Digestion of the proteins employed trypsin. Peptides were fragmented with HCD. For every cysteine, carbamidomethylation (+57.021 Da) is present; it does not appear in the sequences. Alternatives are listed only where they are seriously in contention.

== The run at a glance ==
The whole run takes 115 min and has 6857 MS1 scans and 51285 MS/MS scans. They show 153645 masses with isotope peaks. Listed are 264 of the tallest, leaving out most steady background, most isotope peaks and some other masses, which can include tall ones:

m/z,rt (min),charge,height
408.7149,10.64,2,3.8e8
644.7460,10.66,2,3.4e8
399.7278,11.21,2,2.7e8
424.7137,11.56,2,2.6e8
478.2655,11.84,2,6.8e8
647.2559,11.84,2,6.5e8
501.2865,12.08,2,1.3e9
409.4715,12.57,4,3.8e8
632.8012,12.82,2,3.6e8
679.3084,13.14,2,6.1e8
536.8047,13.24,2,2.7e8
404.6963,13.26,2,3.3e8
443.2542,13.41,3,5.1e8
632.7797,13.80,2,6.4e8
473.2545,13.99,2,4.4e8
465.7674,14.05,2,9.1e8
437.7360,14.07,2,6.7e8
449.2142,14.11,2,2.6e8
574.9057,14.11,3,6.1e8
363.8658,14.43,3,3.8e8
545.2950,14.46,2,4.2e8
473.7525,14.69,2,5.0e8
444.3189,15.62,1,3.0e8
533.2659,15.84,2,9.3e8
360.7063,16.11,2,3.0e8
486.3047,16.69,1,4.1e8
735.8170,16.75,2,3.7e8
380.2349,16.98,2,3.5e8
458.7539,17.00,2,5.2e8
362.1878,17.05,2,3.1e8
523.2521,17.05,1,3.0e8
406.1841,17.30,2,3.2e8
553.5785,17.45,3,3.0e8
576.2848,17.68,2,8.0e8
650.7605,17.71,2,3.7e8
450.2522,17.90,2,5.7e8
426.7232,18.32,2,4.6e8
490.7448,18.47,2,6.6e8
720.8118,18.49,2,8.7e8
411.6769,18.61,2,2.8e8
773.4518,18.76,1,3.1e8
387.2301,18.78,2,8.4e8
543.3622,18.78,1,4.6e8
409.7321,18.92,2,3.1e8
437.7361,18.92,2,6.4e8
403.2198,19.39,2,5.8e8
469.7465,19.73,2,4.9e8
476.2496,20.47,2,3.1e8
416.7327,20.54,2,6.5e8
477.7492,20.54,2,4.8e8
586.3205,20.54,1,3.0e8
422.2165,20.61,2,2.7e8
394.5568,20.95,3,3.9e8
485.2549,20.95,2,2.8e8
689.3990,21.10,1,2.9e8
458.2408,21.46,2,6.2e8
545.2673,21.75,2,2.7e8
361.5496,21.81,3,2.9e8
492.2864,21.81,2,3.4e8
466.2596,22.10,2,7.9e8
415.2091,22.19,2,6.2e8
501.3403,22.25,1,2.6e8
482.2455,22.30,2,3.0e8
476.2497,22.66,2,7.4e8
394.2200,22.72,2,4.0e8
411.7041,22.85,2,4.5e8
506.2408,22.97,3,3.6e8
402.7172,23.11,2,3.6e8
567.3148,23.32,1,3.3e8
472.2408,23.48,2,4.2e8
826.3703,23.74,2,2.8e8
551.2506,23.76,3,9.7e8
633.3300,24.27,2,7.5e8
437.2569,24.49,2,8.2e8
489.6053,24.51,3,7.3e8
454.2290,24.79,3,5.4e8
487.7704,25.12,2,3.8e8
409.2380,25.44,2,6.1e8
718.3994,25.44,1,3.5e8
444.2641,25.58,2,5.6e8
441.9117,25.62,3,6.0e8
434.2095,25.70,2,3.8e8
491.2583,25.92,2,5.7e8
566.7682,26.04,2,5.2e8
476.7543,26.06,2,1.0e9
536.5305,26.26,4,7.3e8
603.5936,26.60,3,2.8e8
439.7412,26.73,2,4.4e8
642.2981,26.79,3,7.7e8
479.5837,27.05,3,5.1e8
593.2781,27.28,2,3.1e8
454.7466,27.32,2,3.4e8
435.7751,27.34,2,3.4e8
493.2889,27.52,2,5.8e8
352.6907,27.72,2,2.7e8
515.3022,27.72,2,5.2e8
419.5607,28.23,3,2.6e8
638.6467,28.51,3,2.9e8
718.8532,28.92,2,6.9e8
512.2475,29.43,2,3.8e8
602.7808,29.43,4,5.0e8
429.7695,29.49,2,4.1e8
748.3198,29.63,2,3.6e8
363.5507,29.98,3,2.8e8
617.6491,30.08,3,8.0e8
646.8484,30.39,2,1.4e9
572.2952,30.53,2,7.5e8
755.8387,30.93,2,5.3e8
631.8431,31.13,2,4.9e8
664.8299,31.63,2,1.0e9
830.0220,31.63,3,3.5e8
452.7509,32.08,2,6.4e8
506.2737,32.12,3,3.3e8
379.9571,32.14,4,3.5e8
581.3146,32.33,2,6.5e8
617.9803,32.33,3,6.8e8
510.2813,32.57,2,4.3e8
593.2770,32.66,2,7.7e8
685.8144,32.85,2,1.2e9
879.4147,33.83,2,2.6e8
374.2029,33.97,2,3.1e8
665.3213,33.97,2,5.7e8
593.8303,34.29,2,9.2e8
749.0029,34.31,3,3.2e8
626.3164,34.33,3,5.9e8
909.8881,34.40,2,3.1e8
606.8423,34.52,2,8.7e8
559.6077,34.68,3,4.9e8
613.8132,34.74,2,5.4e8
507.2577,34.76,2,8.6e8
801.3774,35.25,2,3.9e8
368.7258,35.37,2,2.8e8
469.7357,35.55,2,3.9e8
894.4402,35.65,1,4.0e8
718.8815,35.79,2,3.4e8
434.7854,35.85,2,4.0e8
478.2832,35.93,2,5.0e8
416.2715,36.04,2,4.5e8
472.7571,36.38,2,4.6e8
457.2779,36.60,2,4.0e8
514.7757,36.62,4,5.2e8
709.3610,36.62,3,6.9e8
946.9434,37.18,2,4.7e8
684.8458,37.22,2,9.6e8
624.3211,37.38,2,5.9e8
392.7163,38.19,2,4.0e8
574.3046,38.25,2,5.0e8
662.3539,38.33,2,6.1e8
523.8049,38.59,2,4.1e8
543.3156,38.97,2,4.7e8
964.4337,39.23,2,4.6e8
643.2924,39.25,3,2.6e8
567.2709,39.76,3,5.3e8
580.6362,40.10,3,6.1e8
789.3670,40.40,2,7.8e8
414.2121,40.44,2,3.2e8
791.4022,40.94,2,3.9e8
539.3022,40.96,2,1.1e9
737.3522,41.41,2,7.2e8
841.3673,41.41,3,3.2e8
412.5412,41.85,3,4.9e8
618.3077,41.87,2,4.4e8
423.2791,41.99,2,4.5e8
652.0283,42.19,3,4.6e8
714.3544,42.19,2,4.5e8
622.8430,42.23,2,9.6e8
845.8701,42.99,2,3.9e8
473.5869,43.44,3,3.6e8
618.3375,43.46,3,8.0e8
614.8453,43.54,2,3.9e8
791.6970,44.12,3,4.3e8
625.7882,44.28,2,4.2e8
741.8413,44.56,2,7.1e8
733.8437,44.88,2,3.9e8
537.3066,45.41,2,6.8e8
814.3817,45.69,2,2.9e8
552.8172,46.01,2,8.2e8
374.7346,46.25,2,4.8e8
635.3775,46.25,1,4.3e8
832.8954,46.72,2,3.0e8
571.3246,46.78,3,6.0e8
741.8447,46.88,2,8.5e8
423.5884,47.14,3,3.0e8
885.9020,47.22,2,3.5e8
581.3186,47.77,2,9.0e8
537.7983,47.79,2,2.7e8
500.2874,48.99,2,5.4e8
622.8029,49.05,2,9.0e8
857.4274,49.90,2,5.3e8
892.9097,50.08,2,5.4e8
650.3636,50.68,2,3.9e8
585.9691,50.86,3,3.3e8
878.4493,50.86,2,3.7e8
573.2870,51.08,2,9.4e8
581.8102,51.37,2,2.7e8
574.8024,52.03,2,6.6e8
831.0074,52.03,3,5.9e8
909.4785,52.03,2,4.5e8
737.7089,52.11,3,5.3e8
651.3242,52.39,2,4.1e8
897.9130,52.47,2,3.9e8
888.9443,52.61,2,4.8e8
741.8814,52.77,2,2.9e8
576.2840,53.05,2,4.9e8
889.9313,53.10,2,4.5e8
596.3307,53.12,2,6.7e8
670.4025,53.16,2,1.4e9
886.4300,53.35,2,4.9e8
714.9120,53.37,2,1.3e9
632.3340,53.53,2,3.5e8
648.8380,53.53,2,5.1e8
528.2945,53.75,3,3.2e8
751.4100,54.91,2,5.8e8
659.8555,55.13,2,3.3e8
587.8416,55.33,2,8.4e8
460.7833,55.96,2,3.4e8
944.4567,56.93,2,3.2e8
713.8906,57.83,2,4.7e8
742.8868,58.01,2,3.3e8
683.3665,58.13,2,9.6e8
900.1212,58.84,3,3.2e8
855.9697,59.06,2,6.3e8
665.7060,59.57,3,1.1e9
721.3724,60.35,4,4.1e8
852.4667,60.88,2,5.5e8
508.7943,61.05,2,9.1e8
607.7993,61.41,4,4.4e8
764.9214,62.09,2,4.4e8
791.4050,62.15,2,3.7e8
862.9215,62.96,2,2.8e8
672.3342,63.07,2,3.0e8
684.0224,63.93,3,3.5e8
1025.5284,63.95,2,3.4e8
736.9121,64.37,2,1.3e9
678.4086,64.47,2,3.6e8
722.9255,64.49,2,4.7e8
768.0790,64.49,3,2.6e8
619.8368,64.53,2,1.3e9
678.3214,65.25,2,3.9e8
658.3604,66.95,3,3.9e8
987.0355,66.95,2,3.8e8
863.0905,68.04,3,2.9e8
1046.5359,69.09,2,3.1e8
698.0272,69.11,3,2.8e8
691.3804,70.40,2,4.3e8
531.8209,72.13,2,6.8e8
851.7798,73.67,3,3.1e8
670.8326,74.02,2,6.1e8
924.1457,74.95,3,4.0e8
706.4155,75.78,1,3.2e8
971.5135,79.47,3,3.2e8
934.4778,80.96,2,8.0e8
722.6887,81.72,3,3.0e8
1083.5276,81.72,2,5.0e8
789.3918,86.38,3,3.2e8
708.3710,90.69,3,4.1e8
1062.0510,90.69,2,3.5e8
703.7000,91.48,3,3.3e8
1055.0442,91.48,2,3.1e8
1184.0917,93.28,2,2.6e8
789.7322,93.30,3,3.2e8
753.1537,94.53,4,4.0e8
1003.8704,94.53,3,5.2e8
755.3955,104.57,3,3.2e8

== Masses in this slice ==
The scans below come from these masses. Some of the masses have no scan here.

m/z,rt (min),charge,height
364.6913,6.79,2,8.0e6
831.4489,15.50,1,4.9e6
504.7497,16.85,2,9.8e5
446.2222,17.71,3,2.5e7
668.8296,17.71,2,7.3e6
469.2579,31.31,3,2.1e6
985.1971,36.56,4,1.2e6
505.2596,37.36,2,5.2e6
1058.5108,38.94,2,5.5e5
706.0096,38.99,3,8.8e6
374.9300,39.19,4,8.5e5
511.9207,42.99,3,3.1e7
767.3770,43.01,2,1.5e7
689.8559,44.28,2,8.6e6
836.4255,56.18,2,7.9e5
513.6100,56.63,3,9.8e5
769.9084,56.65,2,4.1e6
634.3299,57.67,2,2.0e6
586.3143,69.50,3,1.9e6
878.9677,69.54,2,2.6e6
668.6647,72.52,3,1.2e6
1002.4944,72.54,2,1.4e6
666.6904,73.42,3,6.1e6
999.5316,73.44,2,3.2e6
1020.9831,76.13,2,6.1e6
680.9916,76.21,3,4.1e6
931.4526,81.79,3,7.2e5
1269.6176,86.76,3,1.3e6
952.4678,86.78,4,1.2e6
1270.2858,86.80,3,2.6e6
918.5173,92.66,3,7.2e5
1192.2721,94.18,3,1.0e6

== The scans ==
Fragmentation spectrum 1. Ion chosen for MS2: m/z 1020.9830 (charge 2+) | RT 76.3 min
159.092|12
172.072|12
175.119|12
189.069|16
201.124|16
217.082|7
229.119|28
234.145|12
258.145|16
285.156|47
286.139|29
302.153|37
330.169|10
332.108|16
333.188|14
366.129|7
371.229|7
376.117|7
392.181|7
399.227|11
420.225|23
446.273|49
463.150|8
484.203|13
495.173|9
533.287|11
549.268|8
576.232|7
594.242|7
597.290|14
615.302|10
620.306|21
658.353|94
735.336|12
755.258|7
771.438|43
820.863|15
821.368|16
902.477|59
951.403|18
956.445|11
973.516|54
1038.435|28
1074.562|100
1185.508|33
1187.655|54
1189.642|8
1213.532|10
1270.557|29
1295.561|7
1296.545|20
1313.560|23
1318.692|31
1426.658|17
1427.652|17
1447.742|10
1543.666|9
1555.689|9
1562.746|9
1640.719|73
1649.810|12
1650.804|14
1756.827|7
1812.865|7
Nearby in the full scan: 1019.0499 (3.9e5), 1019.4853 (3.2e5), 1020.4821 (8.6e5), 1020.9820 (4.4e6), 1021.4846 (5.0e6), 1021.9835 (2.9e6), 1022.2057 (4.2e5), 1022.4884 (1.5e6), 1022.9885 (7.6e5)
Interpretation: VEYSDEMLTAMLPDIASR
Match confidence: almost certain
Also possible: none found
Marked peaks:
y1: 175.12
a2: 201.12
b2: 229.12
int SDE: 332.11
y3: 333.19
int YSD: 366.13
int DEM: 376.12
b3: 392.18
y4: 446.27
int SDEM: 463.15
int EYSD: 495.17
b5-H2O: 576.23
b5: 594.24
y6: 658.35
y7: 771.44
y8: 902.48
y9: 973.52
y10: 1074.56
y11: 1187.66
y12: 1318.69
y13: 1447.74
y14: 1562.75
y16: 1812.87

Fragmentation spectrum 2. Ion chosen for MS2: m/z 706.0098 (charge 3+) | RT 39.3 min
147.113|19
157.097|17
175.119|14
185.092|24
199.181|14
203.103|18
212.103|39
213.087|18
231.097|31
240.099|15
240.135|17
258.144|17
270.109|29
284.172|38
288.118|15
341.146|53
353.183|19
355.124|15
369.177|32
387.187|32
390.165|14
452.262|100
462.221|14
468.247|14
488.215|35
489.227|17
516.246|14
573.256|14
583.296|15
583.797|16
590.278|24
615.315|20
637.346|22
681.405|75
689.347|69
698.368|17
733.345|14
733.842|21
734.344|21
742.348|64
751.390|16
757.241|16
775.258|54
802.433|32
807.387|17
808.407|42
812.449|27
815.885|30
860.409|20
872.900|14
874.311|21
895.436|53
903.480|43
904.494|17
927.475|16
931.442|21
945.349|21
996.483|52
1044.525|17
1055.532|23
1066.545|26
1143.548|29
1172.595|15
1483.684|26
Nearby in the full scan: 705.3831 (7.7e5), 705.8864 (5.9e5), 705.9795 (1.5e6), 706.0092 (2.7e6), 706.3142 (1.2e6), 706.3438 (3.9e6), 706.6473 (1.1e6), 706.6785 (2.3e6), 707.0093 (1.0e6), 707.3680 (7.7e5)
Interpretation: VGTEVFPNEFTSGNGQPAHK
Match confidence: almost certain
Also possible: none found
Marked peaks:
y1: 147.11
b2: 157.10
int TE-CO: 203.10
int PN: 212.10
int TE-H2O: 213.09
int TE: 231.10
b3-H2O: 240.14
b3: 258.14
int GTE-H2O: 270.11
y2: 284.17
int GTE: 288.12
int PNE: 341.15
b4-H2O: 369.18
b4: 387.19
y4: 452.26
b5-H2O: 468.25
int FPNE: 488.22
b6-H2O: 615.32
y6: 637.35
y14-H2O(2+): 733.35
y14-NH3(2+): 733.84
y14-NH3(2+) iso1: 734.34
y14(2+): 742.35
y7: 751.39
y8: 808.41
y15(2+): 815.89
y9: 895.44
y10: 996.48
y11: 1143.55
y14: 1483.68

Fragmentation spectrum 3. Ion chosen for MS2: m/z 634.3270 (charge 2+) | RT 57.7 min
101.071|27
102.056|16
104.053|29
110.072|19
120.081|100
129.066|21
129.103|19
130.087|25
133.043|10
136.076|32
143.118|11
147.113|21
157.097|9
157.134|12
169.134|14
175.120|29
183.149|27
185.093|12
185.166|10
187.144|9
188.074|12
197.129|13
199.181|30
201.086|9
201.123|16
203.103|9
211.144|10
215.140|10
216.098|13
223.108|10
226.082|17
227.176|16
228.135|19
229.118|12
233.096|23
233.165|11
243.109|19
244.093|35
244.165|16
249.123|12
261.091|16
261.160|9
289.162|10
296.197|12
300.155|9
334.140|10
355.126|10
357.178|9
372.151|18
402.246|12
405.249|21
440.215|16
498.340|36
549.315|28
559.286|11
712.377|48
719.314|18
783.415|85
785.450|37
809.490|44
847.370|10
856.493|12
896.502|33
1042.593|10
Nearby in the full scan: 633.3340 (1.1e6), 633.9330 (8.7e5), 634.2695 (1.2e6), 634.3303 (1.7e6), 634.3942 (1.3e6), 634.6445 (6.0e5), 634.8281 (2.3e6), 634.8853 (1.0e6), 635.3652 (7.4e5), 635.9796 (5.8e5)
Interpretation: GANELAYFLNR
Match confidence: almost certain
Also possible: none found
Marked peaks:
a2: 101.07
E immonium: 102.06
F immonium: 120.08
b2: 129.07
Y immonium: 136.08
y1: 175.12
b3-NH3: 226.08
b3: 243.11
y2: 289.16
b4-NH3: 355.13
int NEL: 357.18
b4: 372.15
y3: 402.25
y4: 549.32
y5: 712.38
y6: 783.42
y7: 896.50

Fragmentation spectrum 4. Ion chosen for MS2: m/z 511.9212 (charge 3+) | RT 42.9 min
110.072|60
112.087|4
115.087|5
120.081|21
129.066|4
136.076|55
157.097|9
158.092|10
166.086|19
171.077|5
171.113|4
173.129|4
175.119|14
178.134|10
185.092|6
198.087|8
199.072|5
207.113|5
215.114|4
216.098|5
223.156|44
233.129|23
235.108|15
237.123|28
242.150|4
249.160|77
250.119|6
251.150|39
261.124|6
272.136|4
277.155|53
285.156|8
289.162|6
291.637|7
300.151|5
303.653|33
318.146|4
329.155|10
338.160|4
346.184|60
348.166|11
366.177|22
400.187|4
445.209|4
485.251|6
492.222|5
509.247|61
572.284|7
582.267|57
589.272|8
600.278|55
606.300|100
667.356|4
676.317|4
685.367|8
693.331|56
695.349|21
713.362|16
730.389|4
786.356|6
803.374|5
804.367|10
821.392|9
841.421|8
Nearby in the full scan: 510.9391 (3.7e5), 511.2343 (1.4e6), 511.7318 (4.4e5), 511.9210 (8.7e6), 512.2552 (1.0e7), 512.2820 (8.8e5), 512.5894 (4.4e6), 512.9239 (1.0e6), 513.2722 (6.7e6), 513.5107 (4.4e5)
Interpretation: HIDFSLQSPYGGGR
Match confidence: almost certain
Also possible: none found
Marked peaks:
H immonium: 110.07
R-NH3 immonium: 112.09
F immonium: 120.08
Y immonium: 136.08
int SP-CO: 157.10
y1-NH3: 158.09
y1: 175.12
int SP: 185.09
int QS-H2O: 198.09
int FS-CO: 207.11
y2-NH3: 215.11
int QS: 216.10
a2: 223.16
int PY-CO: 233.13
int FS: 235.11
int LQ: 242.15
b2: 251.15
int PY: 261.12
y3-NH3: 272.14
y3: 289.16
b5-H2O(2+): 291.64
y6(2+): 303.65
int PYG: 318.15
y4-NH3: 329.16
y4: 346.18
b3-H2O: 348.17
b3: 366.18
y5-NH3: 492.22
y5: 509.25
a5: 572.28
b5-H2O: 582.27
y6-NH3: 589.27
b5: 600.28
y6: 606.30
a6: 685.37
y7: 693.33
b6-H2O: 695.35
b6: 713.36
y8-H2O: 803.37
y8-NH3: 804.37
y8: 821.39
b7: 841.42

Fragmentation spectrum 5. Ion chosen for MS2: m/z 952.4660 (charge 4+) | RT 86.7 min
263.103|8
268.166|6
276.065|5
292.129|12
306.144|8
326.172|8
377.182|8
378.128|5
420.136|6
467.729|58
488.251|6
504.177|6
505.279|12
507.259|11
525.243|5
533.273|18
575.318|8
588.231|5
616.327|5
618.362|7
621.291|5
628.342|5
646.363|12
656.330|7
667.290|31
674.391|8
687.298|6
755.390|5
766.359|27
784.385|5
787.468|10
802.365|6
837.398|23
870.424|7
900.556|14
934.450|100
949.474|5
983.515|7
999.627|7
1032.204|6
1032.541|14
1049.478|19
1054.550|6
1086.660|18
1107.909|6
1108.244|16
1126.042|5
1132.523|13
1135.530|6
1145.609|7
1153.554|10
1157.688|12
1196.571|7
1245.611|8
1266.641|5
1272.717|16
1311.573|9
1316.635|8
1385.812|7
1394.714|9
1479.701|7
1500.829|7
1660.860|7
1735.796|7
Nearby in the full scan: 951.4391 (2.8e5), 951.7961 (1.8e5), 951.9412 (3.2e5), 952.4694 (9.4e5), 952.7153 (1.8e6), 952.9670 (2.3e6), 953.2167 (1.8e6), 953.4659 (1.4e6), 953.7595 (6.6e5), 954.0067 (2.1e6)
Interpretation: AYGAGLLSSFGELQYALSDKPEVVDFDPAVCCVTK
Match confidence: highly likely
Also possible: none found
Marked peaks:
int DF: 263.10
int PAV: 268.17
b3: 292.13
int PEV: 326.17
int DFD: 378.13
int VCC: 420.14
y8(2+): 467.73
a6: 505.28
y4: 507.26
y9(2+): 525.24
b6: 533.27
int PAVCC: 588.23
a7: 618.36
b7-H2O: 628.34
b7: 646.36
y5: 667.29
int PAVCCV: 687.30
y6: 766.36
y7: 837.40
y8: 934.45
b10-H2O: 949.47
y9: 1049.48
b12: 1153.55
b13: 1266.64
y11: 1311.57
y15: 1735.80

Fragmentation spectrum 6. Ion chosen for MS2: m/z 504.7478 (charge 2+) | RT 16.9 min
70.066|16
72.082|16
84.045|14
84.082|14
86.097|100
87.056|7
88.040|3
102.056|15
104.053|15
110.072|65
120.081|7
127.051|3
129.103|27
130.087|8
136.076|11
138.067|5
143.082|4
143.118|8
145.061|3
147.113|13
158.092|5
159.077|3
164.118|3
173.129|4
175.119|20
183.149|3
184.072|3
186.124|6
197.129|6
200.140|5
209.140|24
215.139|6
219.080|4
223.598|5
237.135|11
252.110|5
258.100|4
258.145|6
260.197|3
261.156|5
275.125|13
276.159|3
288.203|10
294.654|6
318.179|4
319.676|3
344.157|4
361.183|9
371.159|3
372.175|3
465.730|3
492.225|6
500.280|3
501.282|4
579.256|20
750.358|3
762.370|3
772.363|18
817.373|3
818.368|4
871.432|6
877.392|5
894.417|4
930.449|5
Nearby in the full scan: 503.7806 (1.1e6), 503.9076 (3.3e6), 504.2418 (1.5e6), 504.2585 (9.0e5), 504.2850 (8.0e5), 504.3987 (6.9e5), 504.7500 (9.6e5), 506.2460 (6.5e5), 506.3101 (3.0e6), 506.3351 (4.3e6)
Interpretation: HVFSEAYR
Match confidence: about even
Also possible: none found
Marked peaks:
V immonium: 72.08
E-H2O immonium: 84.05
E immonium: 102.06
H immonium: 110.07
F immonium: 120.08
Y immonium: 136.08
y1-NH3: 158.09
y1: 175.12
a2: 209.14
b2: 237.14
y6: 772.36
y7: 871.43
Likely co-fragmented peptide: HHNGGIGSGISMGER (3+, m/z 503.57): b2 275.13, y3 361.18, y4 492.23, y5 579.26, b9 817.37, b10 930.45

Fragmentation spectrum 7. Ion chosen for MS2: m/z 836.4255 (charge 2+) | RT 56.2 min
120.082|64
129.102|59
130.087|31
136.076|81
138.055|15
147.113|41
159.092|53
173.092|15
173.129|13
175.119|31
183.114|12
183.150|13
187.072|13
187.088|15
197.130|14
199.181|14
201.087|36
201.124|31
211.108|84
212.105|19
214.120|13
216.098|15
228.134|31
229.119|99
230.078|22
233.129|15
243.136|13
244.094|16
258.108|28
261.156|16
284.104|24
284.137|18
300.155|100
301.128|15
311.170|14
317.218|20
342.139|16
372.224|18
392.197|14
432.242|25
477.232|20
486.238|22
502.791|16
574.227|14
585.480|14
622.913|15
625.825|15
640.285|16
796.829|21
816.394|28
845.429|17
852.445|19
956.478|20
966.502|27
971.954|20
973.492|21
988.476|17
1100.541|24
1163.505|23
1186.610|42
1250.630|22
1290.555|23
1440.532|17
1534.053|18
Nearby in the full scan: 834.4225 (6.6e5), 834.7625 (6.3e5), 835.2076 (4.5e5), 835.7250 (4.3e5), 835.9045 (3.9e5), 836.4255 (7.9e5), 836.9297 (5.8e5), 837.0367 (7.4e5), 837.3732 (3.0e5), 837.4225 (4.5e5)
Interpretation: (+42.01)-SVAWNVQNGEIDAVK
Match confidence: almost certain
Also possible: none found
Marked peaks:
y1-H2O: 129.10
y1-NH3: 130.09
y1: 147.11
W immonium: 159.09
a2: 201.12
b2-H2O: 211.11
b2: 229.12
b3: 300.16
y3: 317.22
y4: 432.24
b4: 486.24
y8: 845.43
y9-NH3: 956.48
y9: 973.49
y11: 1186.61

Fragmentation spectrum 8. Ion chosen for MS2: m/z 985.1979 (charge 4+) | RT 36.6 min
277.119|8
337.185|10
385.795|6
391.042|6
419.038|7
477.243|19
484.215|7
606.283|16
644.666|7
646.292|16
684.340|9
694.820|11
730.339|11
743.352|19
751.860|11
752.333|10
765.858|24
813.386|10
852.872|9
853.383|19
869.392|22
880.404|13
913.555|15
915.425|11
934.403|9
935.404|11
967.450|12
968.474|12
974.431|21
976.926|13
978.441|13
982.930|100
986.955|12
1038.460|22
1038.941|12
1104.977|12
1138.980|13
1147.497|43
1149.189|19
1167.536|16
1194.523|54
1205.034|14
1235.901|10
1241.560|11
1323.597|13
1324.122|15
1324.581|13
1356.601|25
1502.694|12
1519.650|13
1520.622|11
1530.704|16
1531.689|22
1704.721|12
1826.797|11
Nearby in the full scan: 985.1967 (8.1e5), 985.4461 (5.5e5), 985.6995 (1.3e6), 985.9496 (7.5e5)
Interpretation: SEFEGYRPNGGPPAAISNQPYNAYSNTSSHHETSNR isolated at M+1
Match confidence: highly likely
Also possible: none found
Marked peaks:
int EF: 277.12
int PPAA: 337.19
y4: 477.24
y8(2+): 484.22
y5: 606.28
b12(2+): 646.29
b13(2+): 694.82
b14(2+): 730.34
y6: 743.35
b15(2+): 765.86
b16-H2O(2+): 813.39
y15(2+): 852.87
b7: 869.39
y7: 880.40
y16(2+): 934.40
y8: 967.45
y17-NH3(2+): 974.43
b19-NH3(2+): 978.44
y17(2+): 982.93
b19(2+): 986.96
y18-NH3(2+): 1038.46
y20-NH3(2+): 1138.98
y20(2+): 1147.50
b11: 1194.52
y24(2+): 1323.60
y12: 1356.60
y13: 1519.65
b15: 1530.70
y15: 1704.72

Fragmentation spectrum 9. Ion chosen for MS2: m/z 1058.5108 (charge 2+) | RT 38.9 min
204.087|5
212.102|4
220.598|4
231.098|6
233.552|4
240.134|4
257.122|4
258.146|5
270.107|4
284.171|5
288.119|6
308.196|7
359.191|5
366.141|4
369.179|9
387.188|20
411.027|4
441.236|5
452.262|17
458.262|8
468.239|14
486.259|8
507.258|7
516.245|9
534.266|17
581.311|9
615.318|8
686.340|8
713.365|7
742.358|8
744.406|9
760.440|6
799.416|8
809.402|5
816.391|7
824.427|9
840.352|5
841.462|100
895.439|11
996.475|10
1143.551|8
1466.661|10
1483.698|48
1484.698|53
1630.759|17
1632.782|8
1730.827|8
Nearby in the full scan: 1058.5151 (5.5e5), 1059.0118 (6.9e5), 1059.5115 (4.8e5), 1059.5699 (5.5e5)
Same neutral mass as scan 2, in a different charge state and at about the same time. The peaks in common include scan 2's b4, y2, y4, y9, y10, y11, y14 and y14(2+).
Interpretation: VGTEVFPNEFTSGNGQPAHK
Match confidence: highly likely
Also possible: none found
Marked peaks:
b3-H2O: 240.13
b3: 258.15
int GTE-H2O: 270.11
y2: 284.17
int GTE: 288.12
a4: 359.19
b4-H2O: 369.18
b4: 387.19
y4: 452.26
a5: 458.26
b5-H2O: 468.24
b5: 486.26
b6-H2O: 615.32
y14(2+): 742.36
y9: 895.44
y10: 996.48
y11: 1143.55
y14-NH3: 1466.66
y14: 1483.70
y14 iso1: 1484.70
y15: 1630.76

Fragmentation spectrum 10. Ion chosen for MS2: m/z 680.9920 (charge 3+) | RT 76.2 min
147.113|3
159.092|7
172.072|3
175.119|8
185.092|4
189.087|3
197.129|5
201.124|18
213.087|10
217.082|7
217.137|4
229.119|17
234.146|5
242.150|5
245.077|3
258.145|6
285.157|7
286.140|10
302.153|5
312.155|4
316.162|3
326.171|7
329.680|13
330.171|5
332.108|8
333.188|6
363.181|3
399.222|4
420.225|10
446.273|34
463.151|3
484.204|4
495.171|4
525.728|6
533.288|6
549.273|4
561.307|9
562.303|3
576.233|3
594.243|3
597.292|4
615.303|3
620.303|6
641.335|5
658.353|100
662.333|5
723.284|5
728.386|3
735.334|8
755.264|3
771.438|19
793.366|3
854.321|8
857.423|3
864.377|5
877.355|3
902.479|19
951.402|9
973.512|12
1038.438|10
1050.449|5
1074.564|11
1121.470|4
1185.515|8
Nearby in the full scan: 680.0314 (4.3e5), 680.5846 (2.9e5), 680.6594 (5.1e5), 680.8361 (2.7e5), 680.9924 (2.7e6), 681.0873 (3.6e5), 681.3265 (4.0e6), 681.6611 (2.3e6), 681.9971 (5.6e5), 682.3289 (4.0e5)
The same neutral mass as scan 1, at another charge and at about the same time. Shared peaks include that scan's y1, y3, y4, y6, y7, y8, y9 and y10.
Interpretation: VEYSDEMLTAMLPDIASR
Match confidence: almost certain
Also possible: none found
Marked peaks:
y1: 175.12
int PD-CO: 185.09
a2: 201.12
int PD: 213.09
int DE-CO: 217.08
b2: 229.12
int DE: 245.08
y3-NH3: 316.16
int LPD: 326.17
y6(2+): 329.68
int SDE: 332.11
y3: 333.19
y4: 446.27
int SDEM: 463.15
int EYSD: 495.17
b5-H2O: 576.23
b5: 594.24
y6: 658.35
b6: 723.28
y7: 771.44
b7: 854.32
y8: 902.48
y9: 973.51
b9-H2O: 1050.45
y10: 1074.56

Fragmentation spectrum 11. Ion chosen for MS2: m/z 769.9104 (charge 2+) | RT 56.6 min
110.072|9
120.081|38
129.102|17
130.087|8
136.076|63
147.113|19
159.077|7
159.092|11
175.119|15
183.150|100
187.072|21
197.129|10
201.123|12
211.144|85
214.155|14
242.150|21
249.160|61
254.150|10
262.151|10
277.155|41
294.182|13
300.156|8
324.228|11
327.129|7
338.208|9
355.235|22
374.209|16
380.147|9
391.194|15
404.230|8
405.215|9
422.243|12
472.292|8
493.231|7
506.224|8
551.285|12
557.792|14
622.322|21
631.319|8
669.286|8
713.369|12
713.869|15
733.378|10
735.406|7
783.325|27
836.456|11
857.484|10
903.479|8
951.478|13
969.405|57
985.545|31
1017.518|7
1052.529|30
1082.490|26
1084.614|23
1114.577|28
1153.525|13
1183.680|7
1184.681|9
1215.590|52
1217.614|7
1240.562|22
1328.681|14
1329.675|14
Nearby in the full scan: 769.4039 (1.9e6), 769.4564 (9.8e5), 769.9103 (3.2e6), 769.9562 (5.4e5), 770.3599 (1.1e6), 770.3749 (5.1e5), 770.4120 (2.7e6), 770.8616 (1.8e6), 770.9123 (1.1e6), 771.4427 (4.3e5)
Interpretation: IPIYTDTIAEQFK
Match confidence: almost certain
Also possible: none found
Marked peaks:
F immonium: 120.08
y1-H2O: 129.10
y1-NH3: 130.09
Y immonium: 136.08
y1: 147.11
a2: 183.15
b2: 211.14
y2-NH3: 277.16
y2: 294.18
b3: 324.23
int PIY: 374.21
int YTD: 380.15
y3-H2O: 404.23
y3-NH3: 405.22
y3: 422.24
int IYTD: 493.23
y4: 551.29
y5: 622.32
y12(2+): 713.37
y12(2+) iso1: 713.87
y6: 735.41
y7: 836.46
y8: 951.48
y9: 1052.53
y10: 1215.59
y11: 1328.68
y11 iso1: 1329.68
Likely co-fragmented peptide: GELSALWNYDESR (2+, m/z 770.36): y1 175.12, b2 187.07, y2 262.15, b3 300.16, y3 391.19, y4 506.22, y5 669.29, y6 783.33, y7 969.41, y8 1082.49, y9 1153.53, y10 1240.56

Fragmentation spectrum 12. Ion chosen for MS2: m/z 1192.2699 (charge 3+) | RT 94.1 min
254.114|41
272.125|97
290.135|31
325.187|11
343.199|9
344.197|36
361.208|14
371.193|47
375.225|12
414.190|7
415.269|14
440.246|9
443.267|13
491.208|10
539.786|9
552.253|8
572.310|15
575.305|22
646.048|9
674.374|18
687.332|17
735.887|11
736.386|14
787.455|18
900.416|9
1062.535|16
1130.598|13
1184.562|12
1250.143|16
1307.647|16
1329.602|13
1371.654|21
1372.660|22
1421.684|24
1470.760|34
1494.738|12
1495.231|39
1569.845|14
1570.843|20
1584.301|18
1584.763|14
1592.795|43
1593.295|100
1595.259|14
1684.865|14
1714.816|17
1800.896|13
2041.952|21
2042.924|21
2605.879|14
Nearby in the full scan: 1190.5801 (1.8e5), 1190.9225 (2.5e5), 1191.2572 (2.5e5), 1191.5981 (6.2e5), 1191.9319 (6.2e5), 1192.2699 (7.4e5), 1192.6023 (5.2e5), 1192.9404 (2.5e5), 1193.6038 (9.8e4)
Interpretation: TSTVPVFVEDLNEQTLDDVPDKVEDIVAEVEK isolated at M+2
Match confidence: more likely than not
Also possible: TSTVPVFVEDLN(+0.98)EQTLDDVPDKVEDIVAEVEK isolated at M+1 - less likely
A deamidated peptide is hard to tell from a heavier isotope of the unmodified one.
Marked peaks (top candidate):
b3-H2O: 272.13
b3: 290.14
int QTL-H2O: 325.19
int QTL: 343.20
int PVF: 344.20
b4-H2O: 371.19
y3: 375.23
int VPVF: 443.27
int PVFVE: 572.31
y5: 575.31
y6: 674.37
int PVFVED: 687.33
y13(2+): 735.89
y13(2+) iso1: 736.39
y7: 787.46
y19-H2O(2+): 1062.54
y10: 1130.60
y21-NH3(2+): 1184.56
y24(2+): 1371.65
y13: 1470.76
y26(2+): 1494.74
y26(2+) iso1: 1495.23
y14: 1569.85
y14 iso1: 1570.84
y28-NH3(2+): 1584.30
y28(2+): 1592.80
y28(2+) iso1: 1593.30
y15: 1684.87

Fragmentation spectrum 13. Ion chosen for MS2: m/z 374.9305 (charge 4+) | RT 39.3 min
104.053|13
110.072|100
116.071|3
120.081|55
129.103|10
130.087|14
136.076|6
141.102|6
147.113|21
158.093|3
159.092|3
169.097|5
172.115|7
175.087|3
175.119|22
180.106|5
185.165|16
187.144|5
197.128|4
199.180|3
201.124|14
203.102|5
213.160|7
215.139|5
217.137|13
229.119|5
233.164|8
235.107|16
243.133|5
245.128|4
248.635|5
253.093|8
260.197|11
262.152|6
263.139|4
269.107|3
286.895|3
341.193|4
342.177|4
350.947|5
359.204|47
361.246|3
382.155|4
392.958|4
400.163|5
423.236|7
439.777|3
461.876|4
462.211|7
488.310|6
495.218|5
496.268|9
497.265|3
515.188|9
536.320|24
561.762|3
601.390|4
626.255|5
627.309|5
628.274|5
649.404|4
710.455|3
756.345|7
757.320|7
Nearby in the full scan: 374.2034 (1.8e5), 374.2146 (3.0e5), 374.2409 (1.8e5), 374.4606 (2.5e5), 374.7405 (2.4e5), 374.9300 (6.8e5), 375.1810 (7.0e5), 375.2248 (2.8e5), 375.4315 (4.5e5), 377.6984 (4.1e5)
Interpretation: IDFHDIEMHPSR
Match confidence: almost certain
Also possible: none found
Marked peaks:
M immonium: 104.05
H immonium: 110.07
F immonium: 120.08
y1-NH3: 158.09
y1: 175.12
y3(2+): 180.11
a2: 201.12
int IE-CO: 215.14
b2: 229.12
int IE: 243.13
y2-NH3: 245.13
y4(2+): 248.64
int HD: 253.09
y2: 262.15
int MH: 269.11
y3-H2O: 341.19
y3-NH3: 342.18
y3: 359.20
int DFH: 400.16
y11(3+): 461.88
int HDIE: 495.22
y4: 496.27
int DFHD: 515.19
y5: 627.31
b5: 628.27
y6: 756.35

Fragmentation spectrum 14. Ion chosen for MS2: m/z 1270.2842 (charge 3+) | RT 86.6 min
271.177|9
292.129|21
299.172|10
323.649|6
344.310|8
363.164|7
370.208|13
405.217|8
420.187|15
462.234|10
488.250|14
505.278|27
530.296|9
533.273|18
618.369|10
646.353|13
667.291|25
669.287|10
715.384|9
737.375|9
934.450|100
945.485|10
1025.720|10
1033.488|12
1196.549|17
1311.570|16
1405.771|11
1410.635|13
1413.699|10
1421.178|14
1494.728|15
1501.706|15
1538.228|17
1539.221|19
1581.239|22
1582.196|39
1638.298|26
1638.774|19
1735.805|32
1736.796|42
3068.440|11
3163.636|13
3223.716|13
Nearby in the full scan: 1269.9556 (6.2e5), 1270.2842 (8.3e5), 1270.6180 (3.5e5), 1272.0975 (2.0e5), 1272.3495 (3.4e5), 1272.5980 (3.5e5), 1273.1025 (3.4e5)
Interpretation: AYGAGLLSSFGELQ(+0.98)YALSDKPEVVDFDPAVCCVTK isolated at M+1
Match confidence: about even
Also possible: AYGAGLLSSFGELQYALSDKPEVVDFDPAVCCVTK isolated at M+2 - less likely
A deamidated peptide is hard to tell from a heavier isotope of the unmodified one.
Marked peaks (top candidate):
b3: 292.13
int GAGL: 299.17
b4: 363.16
b5: 420.19
a6: 505.28
b6: 533.27
b7: 646.35
y5: 667.29
b8-H2O: 715.38
y8: 934.45
y18(2+): 1033.49
y10: 1196.55
y11: 1311.57
y12: 1410.64
y25(2+): 1421.18
y26(2+): 1494.73
y27(2+): 1538.23
y29(2+): 1638.30
y14: 1638.77
y15: 1735.81
y15 iso1: 1736.80

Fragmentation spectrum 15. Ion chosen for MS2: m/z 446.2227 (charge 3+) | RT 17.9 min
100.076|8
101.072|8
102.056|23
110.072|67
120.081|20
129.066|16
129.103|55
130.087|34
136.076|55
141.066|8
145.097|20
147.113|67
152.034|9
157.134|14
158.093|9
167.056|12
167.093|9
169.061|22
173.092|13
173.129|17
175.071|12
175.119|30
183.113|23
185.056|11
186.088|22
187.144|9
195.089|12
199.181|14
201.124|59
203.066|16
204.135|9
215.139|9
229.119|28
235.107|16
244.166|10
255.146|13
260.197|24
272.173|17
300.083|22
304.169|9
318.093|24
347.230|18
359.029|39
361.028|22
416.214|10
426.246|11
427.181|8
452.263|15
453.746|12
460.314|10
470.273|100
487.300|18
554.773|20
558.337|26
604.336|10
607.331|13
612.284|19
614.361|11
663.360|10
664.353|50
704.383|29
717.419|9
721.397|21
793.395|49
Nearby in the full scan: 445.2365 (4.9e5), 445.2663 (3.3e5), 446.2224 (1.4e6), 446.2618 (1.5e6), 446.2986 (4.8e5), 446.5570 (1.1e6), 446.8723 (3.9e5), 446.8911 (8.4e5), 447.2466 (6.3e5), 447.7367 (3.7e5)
Interpretation: IDSDIEGHPTPR
Match confidence: almost certain
Also possible: none found
Marked peaks:
E immonium: 102.06
H immonium: 110.07
y1-NH3: 158.09
y1: 175.12
a2: 201.12
b2: 229.12
y2-NH3: 255.15
y2: 272.17
int DSD-H2O: 300.08
y5(2+): 304.17
int DSD: 318.09
y4-H2O: 452.26
y8(2+): 453.75
y4: 470.27
y10(2+): 554.77
y5: 607.33
y11(2+): 612.28
y6: 664.35
y7: 793.40

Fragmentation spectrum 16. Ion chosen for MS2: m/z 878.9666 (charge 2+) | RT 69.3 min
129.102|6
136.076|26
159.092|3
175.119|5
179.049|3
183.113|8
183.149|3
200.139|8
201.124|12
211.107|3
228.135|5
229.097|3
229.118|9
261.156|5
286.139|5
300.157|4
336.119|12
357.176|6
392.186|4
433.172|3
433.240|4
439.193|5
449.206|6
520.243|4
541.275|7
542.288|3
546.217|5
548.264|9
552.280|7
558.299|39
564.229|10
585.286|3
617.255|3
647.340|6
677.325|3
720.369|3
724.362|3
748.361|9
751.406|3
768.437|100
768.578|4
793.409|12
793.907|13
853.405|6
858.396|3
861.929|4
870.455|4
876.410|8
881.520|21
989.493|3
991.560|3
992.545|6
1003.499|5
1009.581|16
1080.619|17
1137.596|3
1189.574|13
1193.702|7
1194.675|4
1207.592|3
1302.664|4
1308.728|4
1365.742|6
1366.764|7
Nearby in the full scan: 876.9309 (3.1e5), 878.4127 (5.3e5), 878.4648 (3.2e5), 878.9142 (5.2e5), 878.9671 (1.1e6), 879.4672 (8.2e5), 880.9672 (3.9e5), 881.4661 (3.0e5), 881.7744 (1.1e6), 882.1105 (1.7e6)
Interpretation: DLYGDLAQIPIPTQGR
Match confidence: almost certain
Also possible: none found
Marked peaks:
Y immonium: 136.08
y1: 175.12
a2: 201.12
b2-H2O: 211.11
b2: 229.12
int GDL: 286.14
int DLA: 300.16
int YGD: 336.12
int GDLA: 357.18
b3: 392.19
b4: 449.21
y5-NH3: 541.28
b5-H2O: 546.22
y5: 558.30
b5: 564.23
y7-NH3: 751.41
y7: 768.44
b8-H2O: 858.40
prec-NH3(2+): 870.46
b8: 876.41
y8: 881.52
b9: 989.49
y9-H2O: 991.56
y9-NH3: 992.55
y9: 1009.58
y10: 1080.62
y11: 1193.70
y12: 1308.73
y13: 1365.74

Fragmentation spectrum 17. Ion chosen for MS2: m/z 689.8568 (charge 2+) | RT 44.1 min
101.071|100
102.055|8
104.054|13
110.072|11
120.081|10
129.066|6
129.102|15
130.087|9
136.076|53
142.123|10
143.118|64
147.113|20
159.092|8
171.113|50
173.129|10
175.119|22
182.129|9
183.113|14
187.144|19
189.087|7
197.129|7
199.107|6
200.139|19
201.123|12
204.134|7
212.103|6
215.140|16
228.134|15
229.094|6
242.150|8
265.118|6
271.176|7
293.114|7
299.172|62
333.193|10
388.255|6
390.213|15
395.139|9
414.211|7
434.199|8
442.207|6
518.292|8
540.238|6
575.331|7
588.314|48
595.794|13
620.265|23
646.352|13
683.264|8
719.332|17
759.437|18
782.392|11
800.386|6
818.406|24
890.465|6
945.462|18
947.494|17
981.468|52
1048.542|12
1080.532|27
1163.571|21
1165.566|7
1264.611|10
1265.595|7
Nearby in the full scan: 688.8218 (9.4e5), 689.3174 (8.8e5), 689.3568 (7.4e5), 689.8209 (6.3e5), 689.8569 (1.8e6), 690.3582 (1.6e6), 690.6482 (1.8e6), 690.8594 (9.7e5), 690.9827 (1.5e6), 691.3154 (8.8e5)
Interpretation: GLQVYETPTGWK
Match confidence: almost certain
Also possible: none found
Marked peaks:
Q immonium: 101.07
E immonium: 102.06
y1-H2O: 129.10
y1-NH3: 130.09
Y immonium: 136.08
a2: 143.12
y1: 147.11
W immonium: 159.09
b2: 171.11
int TP: 199.11
int QV-CO: 200.14
int QV: 228.13
int LQ: 242.15
int YE-CO: 265.12
a3: 271.18
int YE: 293.11
b3: 299.17
y2: 333.19
y3: 390.21
int PTGW: 442.21
y5: 588.31
y10-H2O(2+): 595.79
y7: 818.41
y8: 981.47
y9: 1080.53

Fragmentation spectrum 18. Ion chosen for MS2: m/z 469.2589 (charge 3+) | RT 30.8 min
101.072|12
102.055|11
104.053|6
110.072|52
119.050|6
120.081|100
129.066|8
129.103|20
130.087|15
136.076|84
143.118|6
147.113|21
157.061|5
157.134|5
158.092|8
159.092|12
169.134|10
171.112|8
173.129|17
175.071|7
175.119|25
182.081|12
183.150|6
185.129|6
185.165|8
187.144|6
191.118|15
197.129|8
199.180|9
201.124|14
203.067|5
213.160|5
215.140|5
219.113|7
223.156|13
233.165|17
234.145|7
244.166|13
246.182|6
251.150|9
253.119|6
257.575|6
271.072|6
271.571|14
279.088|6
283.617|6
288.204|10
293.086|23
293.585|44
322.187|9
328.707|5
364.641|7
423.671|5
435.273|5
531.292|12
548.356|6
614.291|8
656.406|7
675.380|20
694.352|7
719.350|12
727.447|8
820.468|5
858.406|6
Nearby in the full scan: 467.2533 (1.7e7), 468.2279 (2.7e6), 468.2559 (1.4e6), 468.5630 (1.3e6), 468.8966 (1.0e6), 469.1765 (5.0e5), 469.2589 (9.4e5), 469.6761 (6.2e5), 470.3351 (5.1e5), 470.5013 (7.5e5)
Interpretation: HIAILPFHENSK
Match confidence: almost certain
Also possible: none found
Marked peaks:
E immonium: 102.06
H immonium: 110.07
F immonium: 120.08
y1-H2O: 129.10
y1-NH3: 130.09
y1: 147.11
a2: 223.16
y2: 234.15
b2: 251.15
b3: 322.19
b4: 435.27
b5: 548.36
y5: 614.29
y7: 858.41

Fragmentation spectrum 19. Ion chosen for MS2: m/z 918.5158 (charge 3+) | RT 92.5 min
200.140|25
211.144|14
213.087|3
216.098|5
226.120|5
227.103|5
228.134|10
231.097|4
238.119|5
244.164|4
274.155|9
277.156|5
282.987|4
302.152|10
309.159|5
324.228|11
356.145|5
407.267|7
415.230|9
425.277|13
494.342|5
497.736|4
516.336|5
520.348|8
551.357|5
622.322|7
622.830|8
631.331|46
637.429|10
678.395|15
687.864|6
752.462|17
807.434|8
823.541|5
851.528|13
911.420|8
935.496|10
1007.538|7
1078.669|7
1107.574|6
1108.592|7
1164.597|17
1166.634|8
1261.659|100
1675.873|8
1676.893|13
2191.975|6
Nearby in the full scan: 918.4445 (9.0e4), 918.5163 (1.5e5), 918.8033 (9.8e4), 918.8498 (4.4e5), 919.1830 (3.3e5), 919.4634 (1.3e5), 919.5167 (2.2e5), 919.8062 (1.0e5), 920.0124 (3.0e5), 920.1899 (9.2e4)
Interpretation: NIPIITLVDVPGFLPGTAQEYGGIIR
Match confidence: highly likely
Also possible: none found
Marked peaks:
a2: 200.14
int IP: 211.14
b2: 228.13
int PGF: 302.15
int IPI: 324.23
int PIIT: 425.28
b5: 551.36
y12-H2O(2+): 622.32
y12(2+): 631.33
int PIITLV: 637.43
y6: 678.40
y13(2+): 687.86
y7: 807.43
y8: 935.50
b10: 1078.67
y10: 1107.57
y11: 1164.60
y12: 1261.66
y16: 1675.87

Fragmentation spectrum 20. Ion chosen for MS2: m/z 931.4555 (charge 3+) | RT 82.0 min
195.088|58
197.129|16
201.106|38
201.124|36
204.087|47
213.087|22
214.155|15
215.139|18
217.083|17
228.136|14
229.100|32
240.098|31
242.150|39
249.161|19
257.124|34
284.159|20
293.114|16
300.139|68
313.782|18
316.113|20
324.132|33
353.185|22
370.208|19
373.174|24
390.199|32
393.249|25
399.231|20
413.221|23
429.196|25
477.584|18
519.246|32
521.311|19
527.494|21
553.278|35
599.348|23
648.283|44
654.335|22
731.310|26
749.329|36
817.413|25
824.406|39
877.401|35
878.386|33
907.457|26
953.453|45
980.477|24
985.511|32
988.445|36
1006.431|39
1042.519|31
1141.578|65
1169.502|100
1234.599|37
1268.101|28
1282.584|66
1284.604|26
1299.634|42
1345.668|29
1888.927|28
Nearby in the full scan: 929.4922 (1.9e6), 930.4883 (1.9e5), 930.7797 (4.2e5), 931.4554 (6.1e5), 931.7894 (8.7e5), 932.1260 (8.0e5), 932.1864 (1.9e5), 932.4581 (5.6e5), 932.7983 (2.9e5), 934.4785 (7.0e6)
Interpretation: LAEDLQTDVGVIQQLYEQTEENEK
Match confidence: highly likely
Also possible: none found
Marked peaks:
int AED: 316.11
int IQQ: 370.21
y3-NH3: 373.17
y3: 390.20
b4: 429.20
y4: 519.25
y5: 648.28
y6-H2O: 731.31
y6: 749.33
y7: 877.40
y8: 1006.43
b10: 1042.52
b11: 1141.58
y9: 1169.50
y10: 1282.58
y16-H2O: 1888.93

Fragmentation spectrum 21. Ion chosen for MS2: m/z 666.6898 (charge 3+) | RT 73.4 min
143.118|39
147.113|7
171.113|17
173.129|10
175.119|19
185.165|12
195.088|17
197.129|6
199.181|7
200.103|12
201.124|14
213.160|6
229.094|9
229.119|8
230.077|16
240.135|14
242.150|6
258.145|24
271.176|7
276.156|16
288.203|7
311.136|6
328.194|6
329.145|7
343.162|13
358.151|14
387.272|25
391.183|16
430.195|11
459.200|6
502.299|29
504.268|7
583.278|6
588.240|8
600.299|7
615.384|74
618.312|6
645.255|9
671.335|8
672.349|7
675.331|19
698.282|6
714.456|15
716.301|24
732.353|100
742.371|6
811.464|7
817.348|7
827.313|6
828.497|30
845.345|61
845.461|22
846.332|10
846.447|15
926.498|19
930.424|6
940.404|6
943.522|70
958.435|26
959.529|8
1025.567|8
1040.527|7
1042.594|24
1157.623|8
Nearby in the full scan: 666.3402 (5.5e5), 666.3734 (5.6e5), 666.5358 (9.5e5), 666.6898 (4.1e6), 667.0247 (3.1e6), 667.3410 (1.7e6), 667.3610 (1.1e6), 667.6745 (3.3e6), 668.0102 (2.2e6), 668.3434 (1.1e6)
Interpretation: GISLNDLQAQLLGGNLDEK
Match confidence: almost certain
Also possible: none found
Marked peaks:
a2: 143.12
y1: 147.11
b2: 171.11
int GGN: 229.09
b3-H2O: 240.14
b3: 258.15
y2: 276.16
int LND: 343.16
y3: 391.18
int SLND: 430.20
y4: 504.27
b6-NH3: 583.28
b6: 600.30
y5: 618.31
y6: 675.33
y7: 732.35
y11: 1157.62
Likely co-fragmented peptide: GHYTEGAELVDNVLDVIR (3+, m/z 667.34): y1 175.12, b2 195.09, y2 288.20, b3 358.15, y3 387.27, b4 459.20, y4 502.30, b5 588.24, y5 615.38, y6 714.46, b7 716.30, y7 828.50, b8 845.35, y8 943.52, b9 958.44, y9 1042.59

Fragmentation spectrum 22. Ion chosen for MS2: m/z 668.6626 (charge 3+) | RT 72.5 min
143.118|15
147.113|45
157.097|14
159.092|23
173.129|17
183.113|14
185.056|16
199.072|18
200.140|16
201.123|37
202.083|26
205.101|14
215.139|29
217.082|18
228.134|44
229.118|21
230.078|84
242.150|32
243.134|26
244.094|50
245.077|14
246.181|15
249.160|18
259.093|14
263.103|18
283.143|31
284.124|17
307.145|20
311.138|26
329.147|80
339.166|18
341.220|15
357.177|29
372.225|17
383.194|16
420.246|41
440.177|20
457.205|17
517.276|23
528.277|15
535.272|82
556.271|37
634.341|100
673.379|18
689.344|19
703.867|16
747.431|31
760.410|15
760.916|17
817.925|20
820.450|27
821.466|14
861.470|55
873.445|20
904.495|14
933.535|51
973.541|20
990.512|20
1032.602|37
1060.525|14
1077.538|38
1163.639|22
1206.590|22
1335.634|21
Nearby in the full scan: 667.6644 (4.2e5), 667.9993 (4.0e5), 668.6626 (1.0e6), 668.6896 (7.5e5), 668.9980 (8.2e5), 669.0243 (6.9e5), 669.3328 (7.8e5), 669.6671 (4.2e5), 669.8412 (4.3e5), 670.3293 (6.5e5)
Interpretation: NDVAGVLEESENLVDSSVK
Match confidence: almost certain
Also possible: none found
Marked peaks:
y1: 147.11
int GV: 157.10
int ES-H2O: 199.07
int NL-CO: 200.14
a2: 202.08
int LE-CO: 215.14
int ES: 217.08
int NL: 228.13
b2: 230.08
int LE: 243.13
int EN: 244.09
y2: 246.18
int EE: 259.09
b3-H2O: 311.14
b3: 329.15
int ENL-H2O: 339.17
int AGVL: 341.22
int ENL: 357.18
y4: 420.25
b5-NH3: 440.18
b5: 457.21
a6: 528.28
y5: 535.27
b6: 556.27
y6: 634.34
y7: 747.43
y8: 861.47
y9: 990.51
y10-NH3: 1060.53
y10: 1077.54
y11: 1206.59
y12: 1335.63

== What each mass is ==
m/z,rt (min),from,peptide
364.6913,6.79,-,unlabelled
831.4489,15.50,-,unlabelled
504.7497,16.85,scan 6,HVFSEAYR (only a guess)
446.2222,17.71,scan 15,IDSDIEGHPTPR
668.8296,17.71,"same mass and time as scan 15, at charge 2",IDSDIEGHPTPR
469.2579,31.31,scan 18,HIAILPFHENSK
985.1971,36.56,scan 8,SEFEGYRPNGGPPAAISNQPYNAYSNTSSHHETSNR isolated at M+1
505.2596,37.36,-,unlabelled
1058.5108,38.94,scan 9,VGTEVFPNEFTSGNGQPAHK
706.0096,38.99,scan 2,VGTEVFPNEFTSGNGQPAHK
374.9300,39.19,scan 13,IDFHDIEMHPSR
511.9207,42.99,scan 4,HIDFSLQSPYGGGR
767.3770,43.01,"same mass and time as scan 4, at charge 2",HIDFSLQSPYGGGR
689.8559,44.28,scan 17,GLQVYETPTGWK
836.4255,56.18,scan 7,(+42.01)-SVAWNVQNGEIDAVK
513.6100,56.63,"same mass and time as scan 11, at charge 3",IPIYTDTIAEQFK
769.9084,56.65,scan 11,IPIYTDTIAEQFK
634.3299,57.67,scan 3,GANELAYFLNR
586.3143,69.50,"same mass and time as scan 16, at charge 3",DLYGDLAQIPIPTQGR
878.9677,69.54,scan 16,DLYGDLAQIPIPTQGR
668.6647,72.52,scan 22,NDVAGVLEESENLVDSSVK
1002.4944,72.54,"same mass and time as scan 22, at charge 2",NDVAGVLEESENLVDSSVK
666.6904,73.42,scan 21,GISLNDLQAQLLGGNLDEK
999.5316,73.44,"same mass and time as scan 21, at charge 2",GISLNDLQAQLLGGNLDEK
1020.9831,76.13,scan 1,VEYSDEMLTAMLPDIASR
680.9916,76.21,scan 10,VEYSDEMLTAMLPDIASR
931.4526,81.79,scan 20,LAEDLQTDVGVIQQLYEQTEENEK
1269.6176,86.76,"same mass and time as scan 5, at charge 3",AYGAGLLSSFGELQYALSDKPEVVDFDPAVCCVTK
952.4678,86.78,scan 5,AYGAGLLSSFGELQYALSDKPEVVDFDPAVCCVTK
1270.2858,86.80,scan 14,AYGAGLLSSFGELQ(+0.98)YALSDKPEVVDFDPAVCCVTK isolated at M+1 (uncertain)
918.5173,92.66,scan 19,NIPIITLVDVPGFLPGTAQEYGGIIR
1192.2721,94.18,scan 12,TSTVPVFVEDLNEQTLDDVPDKVEDIVAEVEK isolated at M+2 (uncertain)